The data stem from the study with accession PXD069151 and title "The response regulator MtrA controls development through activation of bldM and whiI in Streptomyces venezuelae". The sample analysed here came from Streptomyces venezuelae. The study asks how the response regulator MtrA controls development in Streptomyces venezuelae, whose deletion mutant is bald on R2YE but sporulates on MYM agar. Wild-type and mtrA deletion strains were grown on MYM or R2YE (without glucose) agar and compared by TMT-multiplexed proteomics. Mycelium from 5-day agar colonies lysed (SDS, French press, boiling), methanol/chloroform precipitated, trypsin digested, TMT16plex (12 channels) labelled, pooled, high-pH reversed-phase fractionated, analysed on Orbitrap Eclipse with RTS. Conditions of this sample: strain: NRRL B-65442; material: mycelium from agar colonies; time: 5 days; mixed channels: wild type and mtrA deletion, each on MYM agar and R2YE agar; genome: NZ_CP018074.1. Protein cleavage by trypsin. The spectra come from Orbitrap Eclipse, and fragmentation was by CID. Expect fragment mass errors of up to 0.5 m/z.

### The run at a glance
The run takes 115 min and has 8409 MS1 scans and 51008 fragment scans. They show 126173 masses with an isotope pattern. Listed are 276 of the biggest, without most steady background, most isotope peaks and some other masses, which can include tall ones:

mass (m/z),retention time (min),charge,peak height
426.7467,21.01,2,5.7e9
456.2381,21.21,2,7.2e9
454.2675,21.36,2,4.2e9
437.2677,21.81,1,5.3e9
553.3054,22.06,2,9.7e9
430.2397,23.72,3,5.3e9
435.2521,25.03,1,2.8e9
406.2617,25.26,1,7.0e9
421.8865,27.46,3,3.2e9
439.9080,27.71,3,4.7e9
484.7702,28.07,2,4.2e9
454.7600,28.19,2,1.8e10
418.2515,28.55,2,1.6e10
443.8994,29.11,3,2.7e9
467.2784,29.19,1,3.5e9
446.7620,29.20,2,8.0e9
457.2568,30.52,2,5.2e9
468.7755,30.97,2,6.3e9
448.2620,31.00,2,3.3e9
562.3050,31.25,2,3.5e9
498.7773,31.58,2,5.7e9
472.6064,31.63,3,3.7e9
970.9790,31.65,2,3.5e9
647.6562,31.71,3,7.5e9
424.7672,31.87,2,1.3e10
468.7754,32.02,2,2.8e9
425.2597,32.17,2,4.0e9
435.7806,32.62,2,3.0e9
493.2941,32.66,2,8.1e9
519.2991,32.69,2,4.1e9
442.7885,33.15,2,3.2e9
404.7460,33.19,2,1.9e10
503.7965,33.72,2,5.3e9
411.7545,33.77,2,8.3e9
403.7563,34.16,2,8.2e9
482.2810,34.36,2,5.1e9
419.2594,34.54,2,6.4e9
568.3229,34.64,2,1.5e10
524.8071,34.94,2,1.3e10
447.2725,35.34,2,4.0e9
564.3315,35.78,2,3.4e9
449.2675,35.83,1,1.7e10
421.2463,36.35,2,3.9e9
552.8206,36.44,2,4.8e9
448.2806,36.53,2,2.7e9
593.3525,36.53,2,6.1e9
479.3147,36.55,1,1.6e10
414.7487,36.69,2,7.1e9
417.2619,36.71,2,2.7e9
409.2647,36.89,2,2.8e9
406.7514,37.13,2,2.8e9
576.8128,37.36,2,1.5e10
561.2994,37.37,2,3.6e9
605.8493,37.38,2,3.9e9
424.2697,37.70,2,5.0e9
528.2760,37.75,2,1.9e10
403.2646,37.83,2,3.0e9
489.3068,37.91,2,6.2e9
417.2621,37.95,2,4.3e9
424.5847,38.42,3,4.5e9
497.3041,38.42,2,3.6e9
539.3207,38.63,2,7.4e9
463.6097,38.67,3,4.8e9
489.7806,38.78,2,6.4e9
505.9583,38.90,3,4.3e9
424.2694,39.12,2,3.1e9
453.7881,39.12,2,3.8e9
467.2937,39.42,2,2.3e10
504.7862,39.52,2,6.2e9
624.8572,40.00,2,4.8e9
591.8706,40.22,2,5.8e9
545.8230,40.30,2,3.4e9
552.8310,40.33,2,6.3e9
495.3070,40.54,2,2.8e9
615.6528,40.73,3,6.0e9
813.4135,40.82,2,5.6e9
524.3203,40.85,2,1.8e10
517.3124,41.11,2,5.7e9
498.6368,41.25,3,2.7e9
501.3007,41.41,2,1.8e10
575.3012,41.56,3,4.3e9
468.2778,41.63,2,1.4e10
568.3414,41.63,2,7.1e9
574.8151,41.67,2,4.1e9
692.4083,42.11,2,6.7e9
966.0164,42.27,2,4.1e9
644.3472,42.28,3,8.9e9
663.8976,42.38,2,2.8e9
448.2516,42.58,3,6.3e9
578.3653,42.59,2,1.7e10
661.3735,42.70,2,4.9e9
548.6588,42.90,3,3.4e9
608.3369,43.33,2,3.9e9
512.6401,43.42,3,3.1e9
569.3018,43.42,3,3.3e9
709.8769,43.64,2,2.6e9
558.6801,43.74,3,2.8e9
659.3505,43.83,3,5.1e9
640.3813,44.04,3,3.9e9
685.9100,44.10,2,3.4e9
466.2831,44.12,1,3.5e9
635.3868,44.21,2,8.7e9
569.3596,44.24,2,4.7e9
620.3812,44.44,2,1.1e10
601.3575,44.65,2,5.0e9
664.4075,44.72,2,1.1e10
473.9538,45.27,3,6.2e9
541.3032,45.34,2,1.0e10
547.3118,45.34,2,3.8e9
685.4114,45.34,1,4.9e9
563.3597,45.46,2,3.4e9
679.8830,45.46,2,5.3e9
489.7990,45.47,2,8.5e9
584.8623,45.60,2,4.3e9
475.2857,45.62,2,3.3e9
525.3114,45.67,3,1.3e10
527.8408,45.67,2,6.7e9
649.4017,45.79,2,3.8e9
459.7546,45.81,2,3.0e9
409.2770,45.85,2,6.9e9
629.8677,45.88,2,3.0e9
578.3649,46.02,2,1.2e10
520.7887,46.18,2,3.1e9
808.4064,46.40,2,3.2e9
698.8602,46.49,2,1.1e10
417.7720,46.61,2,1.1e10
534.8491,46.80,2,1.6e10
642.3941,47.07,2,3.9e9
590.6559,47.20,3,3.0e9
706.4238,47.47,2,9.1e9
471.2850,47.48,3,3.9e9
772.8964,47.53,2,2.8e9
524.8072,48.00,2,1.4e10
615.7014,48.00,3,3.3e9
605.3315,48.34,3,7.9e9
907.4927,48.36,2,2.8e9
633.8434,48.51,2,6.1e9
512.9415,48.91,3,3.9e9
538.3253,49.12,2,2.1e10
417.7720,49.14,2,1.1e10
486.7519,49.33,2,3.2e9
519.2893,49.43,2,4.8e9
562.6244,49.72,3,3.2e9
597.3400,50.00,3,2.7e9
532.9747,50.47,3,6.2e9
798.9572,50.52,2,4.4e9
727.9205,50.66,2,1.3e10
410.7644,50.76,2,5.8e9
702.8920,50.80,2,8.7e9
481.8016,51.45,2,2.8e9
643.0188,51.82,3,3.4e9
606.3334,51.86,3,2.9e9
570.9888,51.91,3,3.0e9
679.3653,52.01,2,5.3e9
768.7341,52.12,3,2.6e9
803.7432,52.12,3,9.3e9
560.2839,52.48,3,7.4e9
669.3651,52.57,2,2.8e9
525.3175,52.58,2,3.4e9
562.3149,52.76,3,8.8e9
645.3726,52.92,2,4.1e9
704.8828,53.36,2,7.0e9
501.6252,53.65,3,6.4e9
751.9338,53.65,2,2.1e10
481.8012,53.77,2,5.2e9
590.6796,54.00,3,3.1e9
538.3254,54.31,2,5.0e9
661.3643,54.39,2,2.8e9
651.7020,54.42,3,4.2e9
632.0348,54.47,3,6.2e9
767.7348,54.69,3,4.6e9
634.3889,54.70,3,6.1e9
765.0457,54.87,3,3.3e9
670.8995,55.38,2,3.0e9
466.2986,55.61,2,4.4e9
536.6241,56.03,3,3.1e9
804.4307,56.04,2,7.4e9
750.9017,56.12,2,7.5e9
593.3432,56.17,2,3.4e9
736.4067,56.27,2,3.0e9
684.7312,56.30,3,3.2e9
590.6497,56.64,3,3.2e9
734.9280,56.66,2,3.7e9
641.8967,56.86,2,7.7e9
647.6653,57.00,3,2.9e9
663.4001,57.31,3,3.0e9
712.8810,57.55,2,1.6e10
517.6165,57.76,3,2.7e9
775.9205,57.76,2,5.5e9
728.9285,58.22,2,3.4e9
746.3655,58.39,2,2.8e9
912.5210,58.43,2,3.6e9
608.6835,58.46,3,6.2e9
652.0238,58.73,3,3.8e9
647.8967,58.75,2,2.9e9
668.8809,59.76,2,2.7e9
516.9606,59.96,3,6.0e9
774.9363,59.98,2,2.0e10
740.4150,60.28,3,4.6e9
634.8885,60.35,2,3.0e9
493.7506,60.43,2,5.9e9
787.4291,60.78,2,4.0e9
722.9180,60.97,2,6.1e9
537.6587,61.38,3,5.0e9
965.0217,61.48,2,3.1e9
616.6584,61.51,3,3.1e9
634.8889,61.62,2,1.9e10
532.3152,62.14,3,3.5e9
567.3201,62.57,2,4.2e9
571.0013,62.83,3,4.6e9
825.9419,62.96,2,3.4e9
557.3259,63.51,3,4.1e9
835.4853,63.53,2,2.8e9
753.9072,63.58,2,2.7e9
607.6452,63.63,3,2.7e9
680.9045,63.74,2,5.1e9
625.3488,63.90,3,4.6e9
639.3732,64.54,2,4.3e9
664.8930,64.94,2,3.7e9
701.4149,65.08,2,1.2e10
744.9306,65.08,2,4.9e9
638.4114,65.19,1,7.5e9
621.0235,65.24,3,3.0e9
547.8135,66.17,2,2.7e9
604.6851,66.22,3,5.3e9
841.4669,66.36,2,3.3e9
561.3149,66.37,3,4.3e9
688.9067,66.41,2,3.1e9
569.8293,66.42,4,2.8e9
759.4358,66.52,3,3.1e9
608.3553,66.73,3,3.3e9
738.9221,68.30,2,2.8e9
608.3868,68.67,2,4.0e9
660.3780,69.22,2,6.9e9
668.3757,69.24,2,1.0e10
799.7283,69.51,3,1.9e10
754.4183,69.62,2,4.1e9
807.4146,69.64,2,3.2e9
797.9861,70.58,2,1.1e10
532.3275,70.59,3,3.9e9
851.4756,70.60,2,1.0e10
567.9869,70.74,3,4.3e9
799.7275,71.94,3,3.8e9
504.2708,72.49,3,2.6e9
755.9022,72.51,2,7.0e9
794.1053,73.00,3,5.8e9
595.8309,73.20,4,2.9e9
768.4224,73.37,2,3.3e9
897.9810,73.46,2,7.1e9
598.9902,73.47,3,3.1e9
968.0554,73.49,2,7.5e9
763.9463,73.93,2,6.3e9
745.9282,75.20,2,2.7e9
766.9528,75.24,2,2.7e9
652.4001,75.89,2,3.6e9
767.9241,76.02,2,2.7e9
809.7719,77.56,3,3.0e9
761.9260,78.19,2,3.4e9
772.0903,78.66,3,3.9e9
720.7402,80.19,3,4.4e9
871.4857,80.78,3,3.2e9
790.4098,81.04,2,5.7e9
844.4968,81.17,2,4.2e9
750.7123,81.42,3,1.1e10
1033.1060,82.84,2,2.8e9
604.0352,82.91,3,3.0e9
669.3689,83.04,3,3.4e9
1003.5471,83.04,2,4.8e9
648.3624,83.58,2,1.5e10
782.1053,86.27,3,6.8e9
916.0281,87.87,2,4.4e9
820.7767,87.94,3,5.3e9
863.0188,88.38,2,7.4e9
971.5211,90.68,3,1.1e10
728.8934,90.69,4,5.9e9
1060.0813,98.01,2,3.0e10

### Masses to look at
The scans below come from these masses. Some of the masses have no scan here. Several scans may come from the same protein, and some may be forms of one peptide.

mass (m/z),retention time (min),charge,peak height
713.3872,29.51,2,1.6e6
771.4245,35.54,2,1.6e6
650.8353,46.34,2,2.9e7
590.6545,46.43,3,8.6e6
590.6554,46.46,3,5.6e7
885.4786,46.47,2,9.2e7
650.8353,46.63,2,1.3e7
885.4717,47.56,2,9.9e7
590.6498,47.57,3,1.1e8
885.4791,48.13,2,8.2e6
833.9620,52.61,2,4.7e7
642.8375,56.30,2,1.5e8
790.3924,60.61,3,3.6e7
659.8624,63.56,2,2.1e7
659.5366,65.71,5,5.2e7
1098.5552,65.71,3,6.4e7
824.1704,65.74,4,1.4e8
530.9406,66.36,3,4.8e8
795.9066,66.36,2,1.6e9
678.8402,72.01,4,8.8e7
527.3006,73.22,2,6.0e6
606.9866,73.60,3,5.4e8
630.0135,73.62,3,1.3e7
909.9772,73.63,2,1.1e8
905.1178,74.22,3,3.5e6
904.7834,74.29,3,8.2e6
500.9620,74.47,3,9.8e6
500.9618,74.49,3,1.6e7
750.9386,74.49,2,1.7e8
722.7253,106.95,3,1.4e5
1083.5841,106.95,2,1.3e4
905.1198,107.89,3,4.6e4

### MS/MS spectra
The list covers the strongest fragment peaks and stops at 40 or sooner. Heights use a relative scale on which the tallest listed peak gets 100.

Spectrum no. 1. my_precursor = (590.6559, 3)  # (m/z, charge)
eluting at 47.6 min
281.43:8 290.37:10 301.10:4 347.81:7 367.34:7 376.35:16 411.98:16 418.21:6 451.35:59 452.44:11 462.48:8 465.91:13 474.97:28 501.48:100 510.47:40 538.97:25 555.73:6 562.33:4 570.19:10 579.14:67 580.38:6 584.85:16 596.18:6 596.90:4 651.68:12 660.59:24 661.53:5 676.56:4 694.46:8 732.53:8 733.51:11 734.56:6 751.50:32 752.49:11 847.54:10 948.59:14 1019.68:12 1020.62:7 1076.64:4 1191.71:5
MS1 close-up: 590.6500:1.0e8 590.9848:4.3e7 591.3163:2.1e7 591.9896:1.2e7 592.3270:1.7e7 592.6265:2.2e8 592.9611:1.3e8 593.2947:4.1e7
Assignments: y(1) +K(tmtpro) (451.35) | y(2)++ +Q (290.37) | y(3) +D (694.46) | y(3)++ (347.81) | y(4) +G (751.50) | y(4)++ (376.35) | y(5)++ +A (411.98) | y(6)++ +T (462.48) | b(4) (732.53) | b(5) +D (847.54) | b(6) +T (948.59) | b(6)++ (474.97) | b(7) +A (1019.68) | b(7)++ (510.47) | b(8) +G (1076.64) | b(8)++ (538.97) | b(9) +D (1191.71) | b(10)++ +Q (660.59) | y(2)-NH3 (562.33) | y(3)-H2O (676.56) | y(4)-H2O (733.51) | b(6)-H2O++ (465.91) | b(7)-H2O++ (501.48) | b(10)-H2O++ (651.68) | prec-H2O+++ (584.85) | y(1) M+1 (452.44) | y(4) M+1 (752.49)
Likeliest peptide: (tmtpro)-IDQADTAGDQK(tmtpro) (prob. 0.99)
From: Serine protease (DEJ46_01120, A0A5P2ANH1)

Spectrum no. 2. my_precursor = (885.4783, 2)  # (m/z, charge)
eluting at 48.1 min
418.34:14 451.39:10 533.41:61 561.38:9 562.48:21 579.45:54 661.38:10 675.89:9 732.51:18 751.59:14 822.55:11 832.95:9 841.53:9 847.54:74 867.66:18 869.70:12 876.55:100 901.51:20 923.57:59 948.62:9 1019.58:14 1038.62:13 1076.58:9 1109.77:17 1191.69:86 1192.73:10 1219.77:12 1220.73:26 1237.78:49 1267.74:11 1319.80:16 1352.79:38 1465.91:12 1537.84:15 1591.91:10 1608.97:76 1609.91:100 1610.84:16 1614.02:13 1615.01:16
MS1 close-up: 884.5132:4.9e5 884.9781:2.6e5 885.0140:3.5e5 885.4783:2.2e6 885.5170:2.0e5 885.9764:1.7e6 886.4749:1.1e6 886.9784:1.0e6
Same neutral mass as scan 1, in a different charge state. The peaks in common include scan 1's b(4), b(5), b(6), b(7), b(8), b(9), y(1) and y(4).
Assignments: y(1) +K(tmtpro) (451.39) | y(2) +Q (579.45) | y(4) +GD (751.59) | y(5) +A (822.55) | y(6) +T (923.57) | y(7) +D (1038.62) | y(8) +A (1109.77) | y(9) +Q (1237.78) | y(10) +D (1352.79) | b(1) +(tmtpro)-I (418.34) | b(2) +D (533.41) | b(3) +Q (661.38) | b(4) +A (732.51) | b(5) +D (847.54) | b(6) +T (948.62) | b(7) +A (1019.58) | b(8) +G (1076.58) | b(9) +D (1191.69) | b(10) +Q (1319.80) | y(2)-H2O (561.38) | y(2)-NH3 (562.48) | y(9)-H2O (1219.77) | y(9)-NH3 (1220.73) | prec-H2O++ (876.55) | b(9) M+1 (1192.73)
Likeliest peptide: (tmtpro)-IDQADTAGDQK(tmtpro) (prob. 0.99)
From: Serine protease (DEJ46_01120, A0A5P2ANH1)

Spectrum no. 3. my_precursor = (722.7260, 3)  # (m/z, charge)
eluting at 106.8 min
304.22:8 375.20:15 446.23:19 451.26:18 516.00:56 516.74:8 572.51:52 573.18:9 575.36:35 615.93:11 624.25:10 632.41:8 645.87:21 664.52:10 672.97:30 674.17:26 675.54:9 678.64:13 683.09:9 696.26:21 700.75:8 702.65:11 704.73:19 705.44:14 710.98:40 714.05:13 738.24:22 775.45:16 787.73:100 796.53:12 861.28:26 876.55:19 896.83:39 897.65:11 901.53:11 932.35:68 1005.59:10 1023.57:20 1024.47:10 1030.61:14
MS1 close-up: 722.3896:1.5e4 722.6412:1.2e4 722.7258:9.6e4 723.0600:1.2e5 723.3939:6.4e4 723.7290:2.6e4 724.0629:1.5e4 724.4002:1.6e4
Assignments: y(2) +ER (304.22) | y(3) +A (375.20) | y(4) +A (446.23) | y(5) +E (575.36) | y(7) +TV (775.45) | y(8) +T (876.55) | y(9) +F (1023.57) | y(12)++ +VEL (683.09) | b(6) (901.53) | b(7) +E (1030.61) | b(7)++ (516.00) | b(8)++ +L (572.51) | b(9)++ +F (645.87) | b(12)++ +TTV (796.53) | b(13)++ +E (861.28) | b(14)++ +A (896.83) | b(15)++ +A (932.35) | y(9)-H2O (1005.59) | b(12)-H2O++ (787.73) | y(9) M+1 (1024.47)
Likeliest peptide: (tmtpro)-GEPTLVELFTTVEAAER (prob. 0.99)
From: RNA methyltransferase (DEJ46_32075, A0A5P2AYA2)

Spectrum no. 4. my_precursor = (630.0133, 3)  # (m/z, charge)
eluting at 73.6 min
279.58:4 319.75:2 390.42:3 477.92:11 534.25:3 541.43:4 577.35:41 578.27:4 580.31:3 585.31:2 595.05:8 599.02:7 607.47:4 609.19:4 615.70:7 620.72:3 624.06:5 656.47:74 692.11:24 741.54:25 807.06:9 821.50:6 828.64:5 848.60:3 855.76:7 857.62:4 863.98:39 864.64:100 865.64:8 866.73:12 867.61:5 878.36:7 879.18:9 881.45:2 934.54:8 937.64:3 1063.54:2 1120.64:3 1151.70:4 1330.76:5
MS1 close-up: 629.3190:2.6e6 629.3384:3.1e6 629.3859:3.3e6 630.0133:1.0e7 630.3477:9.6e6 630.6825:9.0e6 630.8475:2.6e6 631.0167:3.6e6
Assignments: y(5) (577.35) | y(7) +ED (821.50) | y(8) +L (934.54) | y(9) +E (1063.54) | y(10) +G (1120.64) | y(12) +PL (1330.76) | b(6)++ (477.92) | b(8)++ +LE (599.02) | b(9)++ +D (656.47) | b(10)++ +A (692.11) | b(11)++ +V (741.54) | b(12)++ +M (807.06) | b(13)++ +T (857.62) | b(2)-NH3 (541.43) | b(6)-NH3 (937.64) | b(13)-H2O++ (848.60) | y(5) M+1 (578.27)
Likeliest peptide: (tmtpro)-PRPLGELEDAVMTR (prob. 0.99)
From: CopY family transcriptional repressor (DEJ50_18285, A0A5P2DBE1)

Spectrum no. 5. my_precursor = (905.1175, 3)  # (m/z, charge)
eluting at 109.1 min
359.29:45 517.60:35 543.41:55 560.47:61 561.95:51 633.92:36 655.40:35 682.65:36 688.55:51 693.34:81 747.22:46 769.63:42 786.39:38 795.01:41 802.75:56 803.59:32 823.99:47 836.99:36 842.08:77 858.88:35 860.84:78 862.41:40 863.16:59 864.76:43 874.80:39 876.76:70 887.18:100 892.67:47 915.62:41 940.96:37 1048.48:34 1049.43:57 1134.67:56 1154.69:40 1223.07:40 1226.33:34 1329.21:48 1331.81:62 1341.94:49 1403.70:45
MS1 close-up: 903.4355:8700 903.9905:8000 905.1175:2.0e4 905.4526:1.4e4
Assignments: y(3) +PSR (359.29) | y(7) (688.55) | y(11) (1048.48) | b(3) +(tmtpro)-AIA (560.47) | b(16)++ (876.76) | b(24)++ (1226.33)
Likeliest peptide: (tmtpro)-AIASGVTFAVAAGN(deam)ESSDAGQGSPSR with an M+1 precursor (prob. 0.60); else another sequence or form (prob. 0.40)
From: Serine protease (DEJ46_01120, A0A5P2ANH1), if the peptide is right

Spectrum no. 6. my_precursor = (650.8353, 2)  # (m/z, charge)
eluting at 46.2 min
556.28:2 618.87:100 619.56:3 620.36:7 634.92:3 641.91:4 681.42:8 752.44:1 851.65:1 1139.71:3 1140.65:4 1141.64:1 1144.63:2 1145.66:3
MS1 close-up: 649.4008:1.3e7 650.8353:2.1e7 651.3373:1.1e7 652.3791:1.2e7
Assignments: y(5) (620.36) | b(4) (681.42) | b(5) +A (752.44) | b(6) +V (851.65) | prec-H2O++ (641.91)
Likeliest peptide: (tmtpro)-GGFDAVQM(ox)R (prob. 0.90)
From: TetR family transcriptional regulator (DEJ50_23560, A0A5P2D6H6)

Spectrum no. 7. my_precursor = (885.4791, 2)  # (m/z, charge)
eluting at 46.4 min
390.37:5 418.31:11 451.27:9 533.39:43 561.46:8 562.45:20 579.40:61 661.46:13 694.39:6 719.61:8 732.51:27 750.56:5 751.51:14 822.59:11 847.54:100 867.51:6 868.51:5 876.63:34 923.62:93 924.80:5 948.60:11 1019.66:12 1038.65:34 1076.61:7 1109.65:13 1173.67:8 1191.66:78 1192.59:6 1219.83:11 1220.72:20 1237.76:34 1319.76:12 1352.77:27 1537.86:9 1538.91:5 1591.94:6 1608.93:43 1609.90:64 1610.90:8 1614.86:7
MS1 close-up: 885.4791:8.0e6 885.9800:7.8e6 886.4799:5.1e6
Same precursor as scan 2, but 2 min earlier. Recurring here: that scan's y(2), y(4), y(5), y(6), y(7), y(8), y(9) and y(10).
Assignments: y(1) +K(tmtpro) (451.27) | y(2) +Q (579.40) | y(3) +D (694.39) | y(4) +G (751.51) | y(5) +A (822.59) | y(6) +T (923.62) | y(7) +D (1038.65) | y(8) +A (1109.65) | y(9) +Q (1237.76) | y(10) +D (1352.77) | b(1) +(tmtpro)-I (418.31) | b(2) +D (533.39) | b(3) +Q (661.46) | b(4) +A (732.51) | b(5) +D (847.54) | b(6) +T (948.60) | b(7) +A (1019.66) | b(8) +G (1076.61) | b(9) +D (1191.66) | b(10) +Q (1319.76) | y(2)-H2O (561.46) | y(2)-NH3 (562.45) | y(9)-NH3 (1220.72) | b(9)-H2O (1173.67) | a(1) (390.37) | prec-H2O++ (876.63) | y(6) M+1 (924.80) | b(9) M+1 (1192.59)
Likeliest peptide: (tmtpro)-IDQADTAGDQK(tmtpro) (prob. 0.99)
From: Serine protease (DEJ46_01120, A0A5P2ANH1)

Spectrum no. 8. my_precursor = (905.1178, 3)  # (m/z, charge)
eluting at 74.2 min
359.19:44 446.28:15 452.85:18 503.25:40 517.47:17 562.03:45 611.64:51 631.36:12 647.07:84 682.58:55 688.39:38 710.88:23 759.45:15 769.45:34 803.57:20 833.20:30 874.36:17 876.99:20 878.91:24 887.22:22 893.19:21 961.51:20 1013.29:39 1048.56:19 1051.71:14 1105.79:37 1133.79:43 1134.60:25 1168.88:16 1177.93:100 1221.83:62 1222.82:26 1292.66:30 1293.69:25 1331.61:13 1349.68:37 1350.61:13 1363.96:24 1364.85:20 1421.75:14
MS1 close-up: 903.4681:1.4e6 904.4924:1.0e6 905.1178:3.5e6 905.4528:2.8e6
Assignments: y(3) +PSR (359.19) | y(4) +S (446.28) | y(5) +G (503.25) | y(6) +Q (631.36) | y(7) +G (688.39) | y(8) +A (759.45) | y(9) +D (874.36) | y(10) +S (961.51) | y(11) +S (1048.56) | y(13) +N(deam)E (1292.66) | y(13)++ (647.07) | y(14) +G (1349.68) | b(6) (803.57) | b(7)++ +T (452.85) | b(8) +F (1051.71) | b(9)++ +A (562.03) | b(10) +V (1221.83) | b(10)++ (611.64) | b(12) +AA (1363.96) | b(12)++ (682.58) | b(15)++ +GN(deam)E (833.20) | b(19)++ (1013.29) | b(21)++ +GQ (1105.79) | b(23)++ +GS (1177.93) | y(14)-H2O (1331.61) | y(15)++ or b(13)++ (710.88) | b(23)-H2O++ or y(25)++ (1168.88) | b(10) M+1 (1222.82) | y(13) M+1 (1293.69) | y(14) M+1 (1350.61) | b(12) M+1 (1364.85)
Likeliest peptide: (tmtpro)-AIASGVTFAVAAGN(deam)ESSDAGQGSPSR with an M+1 precursor (prob. 0.90)
From: Serine protease (DEJ46_01120, A0A5P2ANH1)

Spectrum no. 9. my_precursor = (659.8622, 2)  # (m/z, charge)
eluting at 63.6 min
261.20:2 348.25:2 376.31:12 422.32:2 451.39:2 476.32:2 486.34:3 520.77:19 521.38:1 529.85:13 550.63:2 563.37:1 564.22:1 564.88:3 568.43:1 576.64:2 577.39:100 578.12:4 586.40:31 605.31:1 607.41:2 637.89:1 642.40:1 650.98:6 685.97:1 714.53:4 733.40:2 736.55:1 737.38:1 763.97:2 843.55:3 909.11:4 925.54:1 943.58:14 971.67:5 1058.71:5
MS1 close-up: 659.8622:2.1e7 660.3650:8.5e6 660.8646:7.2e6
Assignments: y(2) +LE (261.20) | y(3) +S (348.25) | y(4) +Q (476.32) | y(7) +GAE (733.40) | y(9) +PL (943.58) | b(1) +(tmtpro)-A (376.31) | b(3) +PL (586.40) | b(5) +GA (714.53) | b(6) +E (843.55) | b(7) +Q (971.67) | b(8) +S (1058.71) | prec-H2O++ (650.98)
Likeliest peptide: (tmtpro)-APLGAEQSLE (prob. 0.99)
From: Maleylpyruvate isomerase family mycothiol-dependent enzyme (DEJ46_20220, A0A5P2AUD5)

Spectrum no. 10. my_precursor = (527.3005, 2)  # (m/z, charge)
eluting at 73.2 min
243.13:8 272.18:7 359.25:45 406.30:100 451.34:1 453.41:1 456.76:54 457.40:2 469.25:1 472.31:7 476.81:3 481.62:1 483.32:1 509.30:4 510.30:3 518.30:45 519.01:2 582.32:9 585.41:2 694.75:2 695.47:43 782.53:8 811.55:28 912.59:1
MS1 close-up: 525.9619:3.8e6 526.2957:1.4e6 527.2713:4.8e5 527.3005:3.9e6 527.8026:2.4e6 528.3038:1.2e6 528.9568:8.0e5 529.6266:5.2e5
Assignments: y(2) +PR (272.18) | y(3) +S (359.25) | y(4) +I (472.31) | y(7) +PEL (811.55) | y(7)++ (406.30) | y(8)++ +T (456.76) | b(2) +(ac)-VT (243.13) | b(4) +PE (469.25) | b(5) +L (582.32) | b(6) +I (695.47) | b(7) +S (782.53) | prec-H2O++ (518.30)
Likeliest peptide: (ac)-VTPELISPR (prob. 0.99)
From: RNA methyltransferase (DEJ46_32075, A0A5P2AYA2)

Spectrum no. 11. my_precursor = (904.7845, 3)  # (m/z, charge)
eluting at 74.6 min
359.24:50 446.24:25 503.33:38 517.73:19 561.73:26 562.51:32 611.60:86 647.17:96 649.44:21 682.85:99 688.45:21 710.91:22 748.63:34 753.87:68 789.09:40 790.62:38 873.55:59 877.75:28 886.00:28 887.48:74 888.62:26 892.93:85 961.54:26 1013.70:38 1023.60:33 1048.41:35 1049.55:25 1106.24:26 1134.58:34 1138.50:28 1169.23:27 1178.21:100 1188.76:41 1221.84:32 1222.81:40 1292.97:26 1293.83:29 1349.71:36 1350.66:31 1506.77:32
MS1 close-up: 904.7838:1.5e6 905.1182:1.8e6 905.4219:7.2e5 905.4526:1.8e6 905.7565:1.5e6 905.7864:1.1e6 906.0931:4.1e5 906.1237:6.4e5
Assignments: y(3) +PSR (359.24) | y(4) +S (446.24) | y(5) +G (503.33) | y(7) +GQ (688.45) | y(10) +SDA (961.54) | y(11) +S (1048.41) | y(14) +GN(deam)E (1349.71) | y(25)++ (1169.23) | b(10) (1221.84) | b(11) +A (1292.97) | y(15)++ or b(13)++ (710.91) | y(11) M+1 (1049.55) | y(14) M+1 (1350.66)
Likeliest peptide: (tmtpro)-AIASGVTFAVAAGN(deam)ESSDAGQGSPSR (prob. 0.30); else another sequence or form (prob. 0.70)
From: Serine protease (DEJ46_01120, A0A5P2ANH1), if the peptide is right

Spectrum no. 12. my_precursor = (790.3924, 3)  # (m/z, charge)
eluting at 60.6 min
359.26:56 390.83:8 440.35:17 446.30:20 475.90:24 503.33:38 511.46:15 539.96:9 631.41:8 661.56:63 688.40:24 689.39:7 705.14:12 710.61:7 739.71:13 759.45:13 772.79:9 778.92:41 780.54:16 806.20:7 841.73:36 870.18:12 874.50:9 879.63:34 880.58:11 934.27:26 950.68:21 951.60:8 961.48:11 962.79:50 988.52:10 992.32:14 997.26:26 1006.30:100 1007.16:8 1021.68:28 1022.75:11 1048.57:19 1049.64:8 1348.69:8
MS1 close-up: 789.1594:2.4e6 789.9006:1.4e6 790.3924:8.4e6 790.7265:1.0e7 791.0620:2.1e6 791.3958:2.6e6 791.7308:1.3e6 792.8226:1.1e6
Assignments: y(3) +PSR (359.26) | y(4) +S (446.30) | y(5) +G (503.33) | y(6) +Q (631.41) | y(7) +G (688.40) | y(8) +A (759.45) | y(9) +D (874.50) | y(10) +S (961.48) | y(11) +S (1048.57) | y(14) +GNE (1348.69) | y(15)++ +A (710.61) | b(5) (780.54) | b(5)++ (390.83) | b(6) +V (879.63) | b(6)++ (440.35) | b(7) +A (950.68) | b(7)++ (475.90) | b(8) +A (1021.68) | b(8)++ (511.46) | b(9)++ +G (539.96) | b(11)++ +NE (661.56) | b(12)++ +S (705.14) | b(14)++ +SD (806.20) | b(15)++ +A (841.73) | b(16)++ +G (870.18) | b(17)++ +Q (934.27) | b(18)++ +G (962.79) | b(19)++ +S (1006.30) | b(13)-H2O++ (739.71) | b(19)-H2O++ (997.26) | y(7) M+1 (689.39) | b(6) M+1 (880.58) | b(7) M+1 (951.60) | b(8) M+1 (1022.75) | y(11) M+1 (1049.64)
Likeliest peptide: (tmtpro)-GVTFAVAAGNESSDAGQGSPSR (prob. 0.99)
From: Serine protease (DEJ46_01120, A0A5P2ANH1)

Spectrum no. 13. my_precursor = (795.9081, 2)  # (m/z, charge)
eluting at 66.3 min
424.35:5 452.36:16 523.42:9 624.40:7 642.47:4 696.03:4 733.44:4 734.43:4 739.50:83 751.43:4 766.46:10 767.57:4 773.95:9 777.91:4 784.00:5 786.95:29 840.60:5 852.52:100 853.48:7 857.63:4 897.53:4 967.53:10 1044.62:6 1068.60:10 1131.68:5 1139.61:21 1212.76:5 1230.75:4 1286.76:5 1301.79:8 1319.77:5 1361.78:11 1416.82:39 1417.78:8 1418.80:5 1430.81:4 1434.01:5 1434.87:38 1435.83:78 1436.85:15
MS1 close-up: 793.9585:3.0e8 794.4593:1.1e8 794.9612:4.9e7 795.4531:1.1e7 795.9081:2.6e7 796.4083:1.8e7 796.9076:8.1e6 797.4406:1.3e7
Assignments: y(7) (751.43) | y(8) +T (852.52) | y(9) +D (967.53) | y(10) +T (1068.60) | y(11) +A (1139.61) | b(1) +(tmtpro)-F (452.36) | b(2) +A (523.42) | b(3) +T (624.40) | b(4) +D (739.50) | b(5) +T (840.60) | b(6) +G (897.53) | b(8) +YA (1131.68) | b(9) +V (1230.75) | b(10) +A (1301.79) | b(11) +D (1416.82) | y(7)-H2O (733.44) | b(9)-H2O (1212.76) | a(1) (424.35) | prec-H2O++ (786.95) | y(8) M+1 (853.48) | b(11) M+1 (1417.78)
Likeliest peptide: (tmtpro)-FATDTGYAVADR (prob. 0.99)
From: Acyl-CoA dehydrogenase (DEJ51_32375, A0A5P2E048)

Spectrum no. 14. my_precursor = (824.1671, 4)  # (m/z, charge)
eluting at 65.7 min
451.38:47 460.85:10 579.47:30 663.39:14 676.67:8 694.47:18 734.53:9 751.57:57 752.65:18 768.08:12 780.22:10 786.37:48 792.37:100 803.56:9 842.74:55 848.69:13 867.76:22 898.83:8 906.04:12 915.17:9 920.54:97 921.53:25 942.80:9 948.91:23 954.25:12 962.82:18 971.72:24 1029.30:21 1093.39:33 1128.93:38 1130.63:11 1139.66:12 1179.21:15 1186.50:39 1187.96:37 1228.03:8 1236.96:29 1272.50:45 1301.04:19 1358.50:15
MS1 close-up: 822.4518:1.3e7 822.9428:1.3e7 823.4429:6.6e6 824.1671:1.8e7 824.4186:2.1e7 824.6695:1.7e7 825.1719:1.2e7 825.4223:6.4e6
Compared with scan 1, the neutral mass is about 1523.69 Da heavier. Recurring here: scan 1's y(1), y(3) and y(4). Shifted by that mass, divided by the ion's charge: that scan's b(6)++ to 1236.96 (b(19)++ here), b(7)++ to 1272.50 (b(20)++ here), b(8)++ to 1301.04 (b(21)++ here).
Assignments: y(1) +K(tmtpro) (451.38) | y(2) +Q (579.47) | y(3) +D (694.47) | y(4) +G (751.57) | y(19)++ (1187.96) | b(3) +(tmtpro)-ETQ (663.39) | b(5) +EQ (920.54) | b(5)++ (460.85) | b(13)++ (915.17) | b(14)++ +I (971.72) | b(15)++ +D (1029.30) | b(16)++ +Q (1093.39) | b(17)++ +A (1128.93) | b(18)++ +D (1186.50) | b(19)++ +T (1236.96) | b(20)++ +A (1272.50) | b(21)++ +G (1301.04) | b(22)++ +D (1358.50) | y(4)-NH3 (734.53) | b(13)-H2O++ (906.04) | b(4) or y(19)+++ (792.37) | y(15)++ or y(23)+++ (954.25) | y(4) M+1 (752.65) | b(5) M+1 (921.53)
Likeliest peptide: (tmtpro)-ETQEQPPSWGLDRIDQADTAGDQK(tmtpro) (prob. 0.99)
From: Serine protease (DEJ46_01120, A0A5P2ANH1)

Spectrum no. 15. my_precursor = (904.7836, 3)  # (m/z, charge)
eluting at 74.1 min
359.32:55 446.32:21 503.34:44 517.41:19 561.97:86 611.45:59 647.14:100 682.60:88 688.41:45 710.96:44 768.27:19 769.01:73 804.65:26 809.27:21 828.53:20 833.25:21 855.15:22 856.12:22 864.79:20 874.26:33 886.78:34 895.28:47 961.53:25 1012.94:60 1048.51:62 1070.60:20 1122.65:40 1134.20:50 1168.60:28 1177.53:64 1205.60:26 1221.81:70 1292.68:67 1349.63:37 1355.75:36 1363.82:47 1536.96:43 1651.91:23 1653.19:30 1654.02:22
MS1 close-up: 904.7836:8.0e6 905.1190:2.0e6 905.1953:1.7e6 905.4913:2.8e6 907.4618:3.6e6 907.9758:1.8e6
Relative to scan 12, this peptide measures about 343.17 Da heavier. Recurring here: scan 12's y(3), y(4), y(5), y(7), y(9), y(10) and y(11). Moved by the same mass, divided by the ion's charge: that scan's b(6)++ to 611.45 (b(10)++ here), b(8)++ to 682.60 (b(12)++ here), b(11)++ to 833.25 (b(15)++ here), b(15)++ to 1012.94 (b(19)++ here), b(18)++ to 1134.20 (b(22)++ here).
Assignments: y(3) +PSR (359.32) | y(4) +S (446.32) | y(5) +G (503.34) | y(7) +GQ (688.41) | y(9) +DA (874.26) | y(10) +S (961.53) | y(11) +S (1048.51) | y(12) +E (1177.53) | y(13) +N(deam) (1292.68) | y(13)++ (647.14) | y(14) +G (1349.63) | b(9) (1122.65) | b(10) +V (1221.81) | b(10)++ (611.45) | b(12) +AA (1363.82) | b(12)++ (682.60) | b(14)++ +GN(deam) (768.27) | b(15)++ +E (833.25) | b(19)++ (1012.94) | b(22)++ +GQG (1134.20) | b(23)-H2O++ (1168.60) | y(15)++ or b(13)++ (710.96)
Likeliest peptide: (tmtpro)-AIASGVTFAVAAGN(deam)ESSDAGQGSPSR (prob. 0.95)
From: Serine protease (DEJ46_01120, A0A5P2ANH1)

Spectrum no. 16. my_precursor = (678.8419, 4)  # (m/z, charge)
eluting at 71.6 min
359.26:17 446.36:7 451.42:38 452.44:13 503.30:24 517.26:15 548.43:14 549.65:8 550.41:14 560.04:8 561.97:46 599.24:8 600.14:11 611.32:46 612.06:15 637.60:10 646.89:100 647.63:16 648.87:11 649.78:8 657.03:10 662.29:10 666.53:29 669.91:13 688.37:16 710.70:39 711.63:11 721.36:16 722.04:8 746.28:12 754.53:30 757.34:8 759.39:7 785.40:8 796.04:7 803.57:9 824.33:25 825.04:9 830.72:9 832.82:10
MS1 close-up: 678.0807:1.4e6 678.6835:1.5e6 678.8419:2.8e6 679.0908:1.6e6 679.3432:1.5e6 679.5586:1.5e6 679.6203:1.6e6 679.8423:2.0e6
Assignments: y(3) +PSR (359.26) | y(4) +S (446.36) | y(5) +G (503.30) | y(7) +GQ (688.37) | y(8) +A (759.39) | y(13)++ (646.89) | y(16)++ +AAG (746.28) | y(17)++ +V (796.04) | b(6) (803.57) | b(9)++ +TFA (561.97) | y(15)++ or b(13)++ (710.70)
Likeliest peptide: (tmtpro)-AIASGVTFAVAAGN(deam)ESSDAGQGSPSR (prob. 0.40); else (tmtpro)-AIASGVTFAVAAGNESSDAGQGSPSR with an M+1 precursor (prob. 0.30); else another sequence or form (prob. 0.30)
The extra dalton could be deamidation or an isotope peak.
From: Serine protease (DEJ46_01120, A0A5P2ANH1), if the peptide is right

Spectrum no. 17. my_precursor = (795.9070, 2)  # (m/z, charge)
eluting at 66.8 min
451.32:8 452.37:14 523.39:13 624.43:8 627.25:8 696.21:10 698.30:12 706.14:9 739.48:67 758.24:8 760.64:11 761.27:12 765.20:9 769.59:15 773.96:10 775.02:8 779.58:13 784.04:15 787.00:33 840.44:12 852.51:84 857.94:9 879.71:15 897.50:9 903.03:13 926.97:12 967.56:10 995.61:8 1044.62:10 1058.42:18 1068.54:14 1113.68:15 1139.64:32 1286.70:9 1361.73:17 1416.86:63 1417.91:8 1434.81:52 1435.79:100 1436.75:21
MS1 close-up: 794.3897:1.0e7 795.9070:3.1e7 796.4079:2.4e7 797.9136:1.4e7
Same precursor as scan 13. The peaks in common include that scan's b(4), b(5), b(6), b(11), y(8), y(9), y(10) and y(11).
Assignments: y(8) (852.51) | y(9) +D (967.56) | y(10) +T (1068.54) | y(11) +A (1139.64) | b(1) +(tmtpro)-F (452.37) | b(2) +A (523.39) | b(3) +T (624.43) | b(4) +D (739.48) | b(5) +T (840.44) | b(6) +G (897.50) | b(11) (1416.86) | b(8)-H2O (1113.68) | prec-H2O++ (787.00) | b(11) M+1 (1417.91)
Likeliest peptide: (tmtpro)-FATDTGYAVADR (prob. 0.99)
From: Acyl-CoA dehydrogenase (DEJ51_32375, A0A5P2E048)

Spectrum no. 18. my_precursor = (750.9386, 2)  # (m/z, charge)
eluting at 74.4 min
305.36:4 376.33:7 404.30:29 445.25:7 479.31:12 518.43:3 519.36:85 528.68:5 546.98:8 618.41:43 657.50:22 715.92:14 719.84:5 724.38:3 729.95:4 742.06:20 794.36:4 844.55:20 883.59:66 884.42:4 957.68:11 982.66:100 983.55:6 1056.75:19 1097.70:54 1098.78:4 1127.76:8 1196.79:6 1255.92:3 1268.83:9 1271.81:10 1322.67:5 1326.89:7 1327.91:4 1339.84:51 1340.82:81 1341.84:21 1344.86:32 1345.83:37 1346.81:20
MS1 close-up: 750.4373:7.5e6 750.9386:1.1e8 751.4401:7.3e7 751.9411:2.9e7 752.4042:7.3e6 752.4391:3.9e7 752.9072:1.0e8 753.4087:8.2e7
Assignments: y(4) (445.25) | y(6) +LV (657.50) | y(8) +PE (883.59) | y(9) +V (982.66) | y(10) +D (1097.70) | b(1) +(tmtpro)-V (404.30) | b(2) +D (519.36) | b(3) +V (618.41) | b(5) +PE (844.55) | b(6) +L (957.68) | b(7) +V (1056.75) | b(8) +A (1127.76) | b(9) +Q (1255.92) | b(10) +A (1326.89) | a(1) (376.33) | prec-H2O++ (742.06) | y(8) M+1 (884.42) | y(9) M+1 (983.55) | y(10) M+1 (1098.78) | b(10) M+1 (1327.91)
Likeliest peptide: (tmtpro)-VDVPELVAQAR (prob. 0.99)
From: Methylmalonyl Co-A mutase-associated GTPase MeaB (DEJ46_12180, A0A5P2AP35)

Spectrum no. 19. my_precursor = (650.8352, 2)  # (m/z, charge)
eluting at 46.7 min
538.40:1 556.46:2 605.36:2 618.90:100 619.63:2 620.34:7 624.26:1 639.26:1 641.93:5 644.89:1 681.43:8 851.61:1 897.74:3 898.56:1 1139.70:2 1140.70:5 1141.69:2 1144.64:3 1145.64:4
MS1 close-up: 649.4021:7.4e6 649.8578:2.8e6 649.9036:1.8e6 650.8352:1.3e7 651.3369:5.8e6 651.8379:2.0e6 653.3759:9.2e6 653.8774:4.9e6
The same precursor as scan 6. Recurring here: that scan's b(4), b(6) and y(5).
Assignments: y(5) (620.34) | b(4) (681.43) | b(6) +AV (851.61) | a(3) (538.40) | prec-H2O++ (641.93)
Likeliest peptide: (tmtpro)-GGFDAVQM(ox)R (prob. 0.90)
From: TetR family transcriptional regulator (DEJ50_23560, A0A5P2D6H6)

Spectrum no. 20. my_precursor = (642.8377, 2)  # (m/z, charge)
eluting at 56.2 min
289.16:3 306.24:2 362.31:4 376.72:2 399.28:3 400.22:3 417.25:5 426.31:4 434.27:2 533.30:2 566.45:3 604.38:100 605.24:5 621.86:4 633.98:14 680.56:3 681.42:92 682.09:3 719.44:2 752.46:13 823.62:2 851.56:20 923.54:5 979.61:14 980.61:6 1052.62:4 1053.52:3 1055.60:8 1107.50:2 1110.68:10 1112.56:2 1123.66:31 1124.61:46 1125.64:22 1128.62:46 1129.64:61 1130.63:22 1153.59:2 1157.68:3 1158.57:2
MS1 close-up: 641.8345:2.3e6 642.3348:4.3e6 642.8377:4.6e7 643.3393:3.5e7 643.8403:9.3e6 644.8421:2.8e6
Against scan 19, the neutral mass is about 15.99 Da lighter. The peaks in common include that scan's b(4) and b(6). Shifted by that mass: that scan's y(5) to 604.38.
Assignments: y(2) +MR (306.24) | y(3) +Q (434.27) | y(4) +V (533.30) | y(5) +A (604.38) | y(6) +D (719.44) | y(8) +GF (923.54) | b(1) +(tmtpro)-G (362.31) | b(3) +GF (566.45) | b(4) +D (681.42) | b(5) +A (752.46) | b(6) +V (851.56) | b(7) +Q (979.61) | b(8) +M (1110.68) | y(2)-NH3 (289.16) | y(3)-NH3 (417.25) | a(6) (823.62) | prec-H2O++ (633.98) | y(5) M+1 (605.24) | b(7) M+1 (980.61)
Likeliest peptide: (tmtpro)-GGFDAVQMR (prob. 0.99)
From: TetR family transcriptional regulator (DEJ50_23560, A0A5P2D6H6)

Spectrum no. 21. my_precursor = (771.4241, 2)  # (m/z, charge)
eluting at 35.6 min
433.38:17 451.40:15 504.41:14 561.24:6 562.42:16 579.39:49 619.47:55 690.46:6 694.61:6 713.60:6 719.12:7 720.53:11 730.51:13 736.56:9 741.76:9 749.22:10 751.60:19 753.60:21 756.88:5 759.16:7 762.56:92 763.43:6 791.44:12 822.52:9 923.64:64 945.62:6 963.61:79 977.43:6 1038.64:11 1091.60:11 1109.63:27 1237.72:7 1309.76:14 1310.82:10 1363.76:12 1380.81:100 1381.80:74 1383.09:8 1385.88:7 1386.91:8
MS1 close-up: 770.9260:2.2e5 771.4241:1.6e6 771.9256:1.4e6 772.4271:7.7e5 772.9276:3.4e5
Compared with scan 2, the neutral mass is about 228.11 Da lighter. The peaks in common include scan 2's y(1), y(2), y(4), y(5), y(6), y(7) and y(8). Shifted by that mass: that scan's b(3) to 433.38 (b(1) here), b(4) to 504.41 (b(2) here), b(5) to 619.47 (b(3) here), b(6) to 720.53 (b(4) here), b(7) to 791.44 (b(5) here).
Assignments: y(1) +K(tmtpro) (451.40) | y(2) +Q (579.39) | y(3) +D (694.61) | y(4) +G (751.60) | y(5) +A (822.52) | y(6) +T (923.64) | y(7) +D (1038.64) | y(8) +A (1109.63) | b(1) +(tmtpro)-Q (433.38) | b(2) +A (504.41) | b(3) +D (619.47) | b(4) +T (720.53) | b(5) +A (791.44) | b(7) +GD (963.61) | b(8) +Q (1091.60) | y(2)-NH3 (562.42) | b(7)-H2O (945.62) | prec-H2O++ (762.56)
Likeliest peptide: (tmtpro)-QADTAGDQK(tmtpro) (prob. 0.99)
From: Serine protease (DEJ46_01120, A0A5P2ANH1)

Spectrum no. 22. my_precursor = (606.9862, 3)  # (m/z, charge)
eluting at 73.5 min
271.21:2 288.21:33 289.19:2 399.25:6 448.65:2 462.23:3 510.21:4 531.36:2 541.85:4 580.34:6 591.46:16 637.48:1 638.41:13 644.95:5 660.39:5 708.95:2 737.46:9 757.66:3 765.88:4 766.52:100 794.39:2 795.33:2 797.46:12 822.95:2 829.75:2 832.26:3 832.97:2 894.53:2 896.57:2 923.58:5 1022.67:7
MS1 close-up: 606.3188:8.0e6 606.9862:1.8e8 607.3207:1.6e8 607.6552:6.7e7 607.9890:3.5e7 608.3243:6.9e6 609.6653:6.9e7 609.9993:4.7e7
Assignments: y(2) +LR (288.21) | y(4) +QD (531.36) | y(5) +E (660.39) | y(6) +H (797.46) | y(6)++ (399.25) | y(7) +V (896.57) | y(7)++ (448.65) | y(8)++ +W (541.85) | y(9)++ +V (591.46) | b(3) +(tmtpro)-AFD (638.41) | b(4) +V (737.46) | b(5) +W (923.58) | b(6) +V (1022.67) | b(7)++ +H (580.34) | b(8)++ +E (644.95) | b(9)++ +Q (708.95) | b(10)++ +D (766.52)
Likeliest peptide: (tmtpro)-AFDVWVHEQDLR (prob. 0.99)
From: Maleylpyruvate isomerase family mycothiol-dependent enzyme (DEJ46_20220, A0A5P2AUD5)

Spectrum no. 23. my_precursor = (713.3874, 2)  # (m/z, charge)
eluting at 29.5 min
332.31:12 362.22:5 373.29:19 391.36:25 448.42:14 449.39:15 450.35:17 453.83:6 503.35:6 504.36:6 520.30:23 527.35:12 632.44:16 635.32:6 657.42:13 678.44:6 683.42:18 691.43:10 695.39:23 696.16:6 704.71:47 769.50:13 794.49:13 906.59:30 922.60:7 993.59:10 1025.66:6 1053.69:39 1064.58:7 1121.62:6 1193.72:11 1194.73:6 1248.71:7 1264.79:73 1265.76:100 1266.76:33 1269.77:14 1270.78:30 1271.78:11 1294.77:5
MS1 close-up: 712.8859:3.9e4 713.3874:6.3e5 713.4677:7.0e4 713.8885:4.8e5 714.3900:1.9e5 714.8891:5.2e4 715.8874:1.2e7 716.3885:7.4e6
Assignments: y(3) +PTR (373.29) | y(4) +F (520.30) | y(5) +H (657.42) | y(6) +H (794.49) | y(7) +Q (922.60) | y(8) +A (993.59) | y(9) +A (1064.58) | b(1) +(tmtpro)-G (362.22) | b(3) +AA (504.36) | b(4) +Q (632.44) | b(5) +H (769.50) | b(6) +H (906.59) | b(6)++ (453.83) | b(7) +F (1053.69) | b(7)++ (527.35) | y(4)-NH3 (503.35) | a(7) (1025.66) | prec-H2O++ (704.71)
Likeliest peptide: (tmtpro)-GAAQHHFPTR (prob. 0.99)
From: TetR family transcriptional regulator (DEJ46_16975, A0A5P2AQL7)

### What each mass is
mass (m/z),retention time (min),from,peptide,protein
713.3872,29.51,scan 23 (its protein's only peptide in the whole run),(tmtpro)-GAAQHHFPTR,TetR family transcriptional regulator (A0A5P2AQL7) (rests on one peptide)
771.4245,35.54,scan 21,(tmtpro)-QADTAGDQK(tmtpro),Serine protease (A0A5P2ANH1)
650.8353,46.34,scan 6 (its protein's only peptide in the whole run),(tmtpro)-GGFDAVQM(ox)R,TetR family transcriptional regulator (A0A5P2D6H6) (rests on one peptide)
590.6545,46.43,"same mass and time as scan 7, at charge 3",(tmtpro)-IDQADTAGDQK(tmtpro),Serine protease (A0A5P2ANH1)
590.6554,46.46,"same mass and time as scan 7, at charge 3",(tmtpro)-IDQADTAGDQK(tmtpro),Serine protease (A0A5P2ANH1)
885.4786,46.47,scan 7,(tmtpro)-IDQADTAGDQK(tmtpro),Serine protease (A0A5P2ANH1)
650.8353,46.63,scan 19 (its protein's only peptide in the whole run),(tmtpro)-GGFDAVQM(ox)R,TetR family transcriptional regulator (A0A5P2D6H6) (rests on one peptide)
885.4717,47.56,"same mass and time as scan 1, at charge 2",(tmtpro)-IDQADTAGDQK(tmtpro),Serine protease (A0A5P2ANH1)
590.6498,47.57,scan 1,(tmtpro)-IDQADTAGDQK(tmtpro),Serine protease (A0A5P2ANH1)
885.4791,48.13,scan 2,(tmtpro)-IDQADTAGDQK(tmtpro),Serine protease (A0A5P2ANH1)
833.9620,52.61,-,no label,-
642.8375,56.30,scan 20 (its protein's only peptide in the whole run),(tmtpro)-GGFDAVQMR,TetR family transcriptional regulator (A0A5P2D6H6) (rests on one peptide)
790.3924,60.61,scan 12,(tmtpro)-GVTFAVAAGNESSDAGQGSPSR,Serine protease (A0A5P2ANH1)
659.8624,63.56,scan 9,(tmtpro)-APLGAEQSLE,Maleylpyruvate isomerase family mycothiol-dependent enzyme (A0A5P2AUD5)
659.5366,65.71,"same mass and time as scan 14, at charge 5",(tmtpro)-ETQEQPPSWGLDRIDQADTAGDQK(tmtpro),Serine protease (A0A5P2ANH1)
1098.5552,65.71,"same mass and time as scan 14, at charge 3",(tmtpro)-ETQEQPPSWGLDRIDQADTAGDQK(tmtpro),Serine protease (A0A5P2ANH1)
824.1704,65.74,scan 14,(tmtpro)-ETQEQPPSWGLDRIDQADTAGDQK(tmtpro),Serine protease (A0A5P2ANH1)
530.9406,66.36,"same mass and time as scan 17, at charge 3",(tmtpro)-FATDTGYAVADR,Acyl-CoA dehydrogenase (A0A5P2E048)
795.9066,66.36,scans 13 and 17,(tmtpro)-FATDTGYAVADR,Acyl-CoA dehydrogenase (A0A5P2E048)
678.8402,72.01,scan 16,(tmtpro)-AIASGVTFAVAAGN(deam)ESSDAGQGSPSR (only a guess),"Serine protease (A0A5P2ANH1), if the peptide is right"
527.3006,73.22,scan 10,(ac)-VTPELISPR,RNA methyltransferase (A0A5P2AYA2)
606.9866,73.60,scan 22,(tmtpro)-AFDVWVHEQDLR,Maleylpyruvate isomerase family mycothiol-dependent enzyme (A0A5P2AUD5)
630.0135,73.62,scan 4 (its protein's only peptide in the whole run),(tmtpro)-PRPLGELEDAVMTR,CopY family transcriptional repressor (A0A5P2DBE1) (rests on one peptide)
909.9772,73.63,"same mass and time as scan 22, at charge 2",(tmtpro)-AFDVWVHEQDLR,Maleylpyruvate isomerase family mycothiol-dependent enzyme (A0A5P2AUD5)
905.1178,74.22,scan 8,(tmtpro)-AIASGVTFAVAAGN(deam)ESSDAGQGSPSR with an M+1 precursor,Serine protease (A0A5P2ANH1)
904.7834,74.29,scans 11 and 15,(tmtpro)-AIASGVTFAVAAGN(deam)ESSDAGQGSPSR,Serine protease (A0A5P2ANH1)
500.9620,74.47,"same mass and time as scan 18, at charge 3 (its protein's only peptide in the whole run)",(tmtpro)-VDVPELVAQAR,Methylmalonyl Co-A mutase-associated GTPase MeaB (A0A5P2AP35) (rests on one peptide)
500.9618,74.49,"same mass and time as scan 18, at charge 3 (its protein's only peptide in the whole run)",(tmtpro)-VDVPELVAQAR,Methylmalonyl Co-A mutase-associated GTPase MeaB (A0A5P2AP35) (rests on one peptide)
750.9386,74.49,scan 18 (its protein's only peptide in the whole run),(tmtpro)-VDVPELVAQAR,Methylmalonyl Co-A mutase-associated GTPase MeaB (A0A5P2AP35) (rests on one peptide)
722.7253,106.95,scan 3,(tmtpro)-GEPTLVELFTTVEAAER,RNA methyltransferase (A0A5P2AYA2)
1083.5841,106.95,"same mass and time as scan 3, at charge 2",(tmtpro)-GEPTLVELFTTVEAAER,RNA methyltransferase (A0A5P2AYA2)
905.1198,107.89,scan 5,(tmtpro)-AIASGVTFAVAAGN(deam)ESSDAGQGSPSR with an M+1 precursor (uncertain),"Serine protease (A0A5P2ANH1), if the peptide is right"

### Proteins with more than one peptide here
- Scans 1, 2, 7, 8, 12, 14, 15 and 21: 5 peptides of Serine protease (DEJ46_01120, A0A5P2ANH1). These scans cover residues 120-143 and 267-292 of its 399 residues. Scans 5, 11 and 16 may belong here too.
- Scans 3 and 10: 2 peptides of RNA methyltransferase (DEJ46_32075, A0A5P2AYA2). These scans cover residues 2-10 and 51-67 of its 279 residues.
- Scans 9 and 22: 2 peptides of Maleylpyruvate isomerase family mycothiol-dependent enzyme (DEJ46_20220, A0A5P2AUD5). These scans cover residues 126-135 and 142-153 of its 275 residues.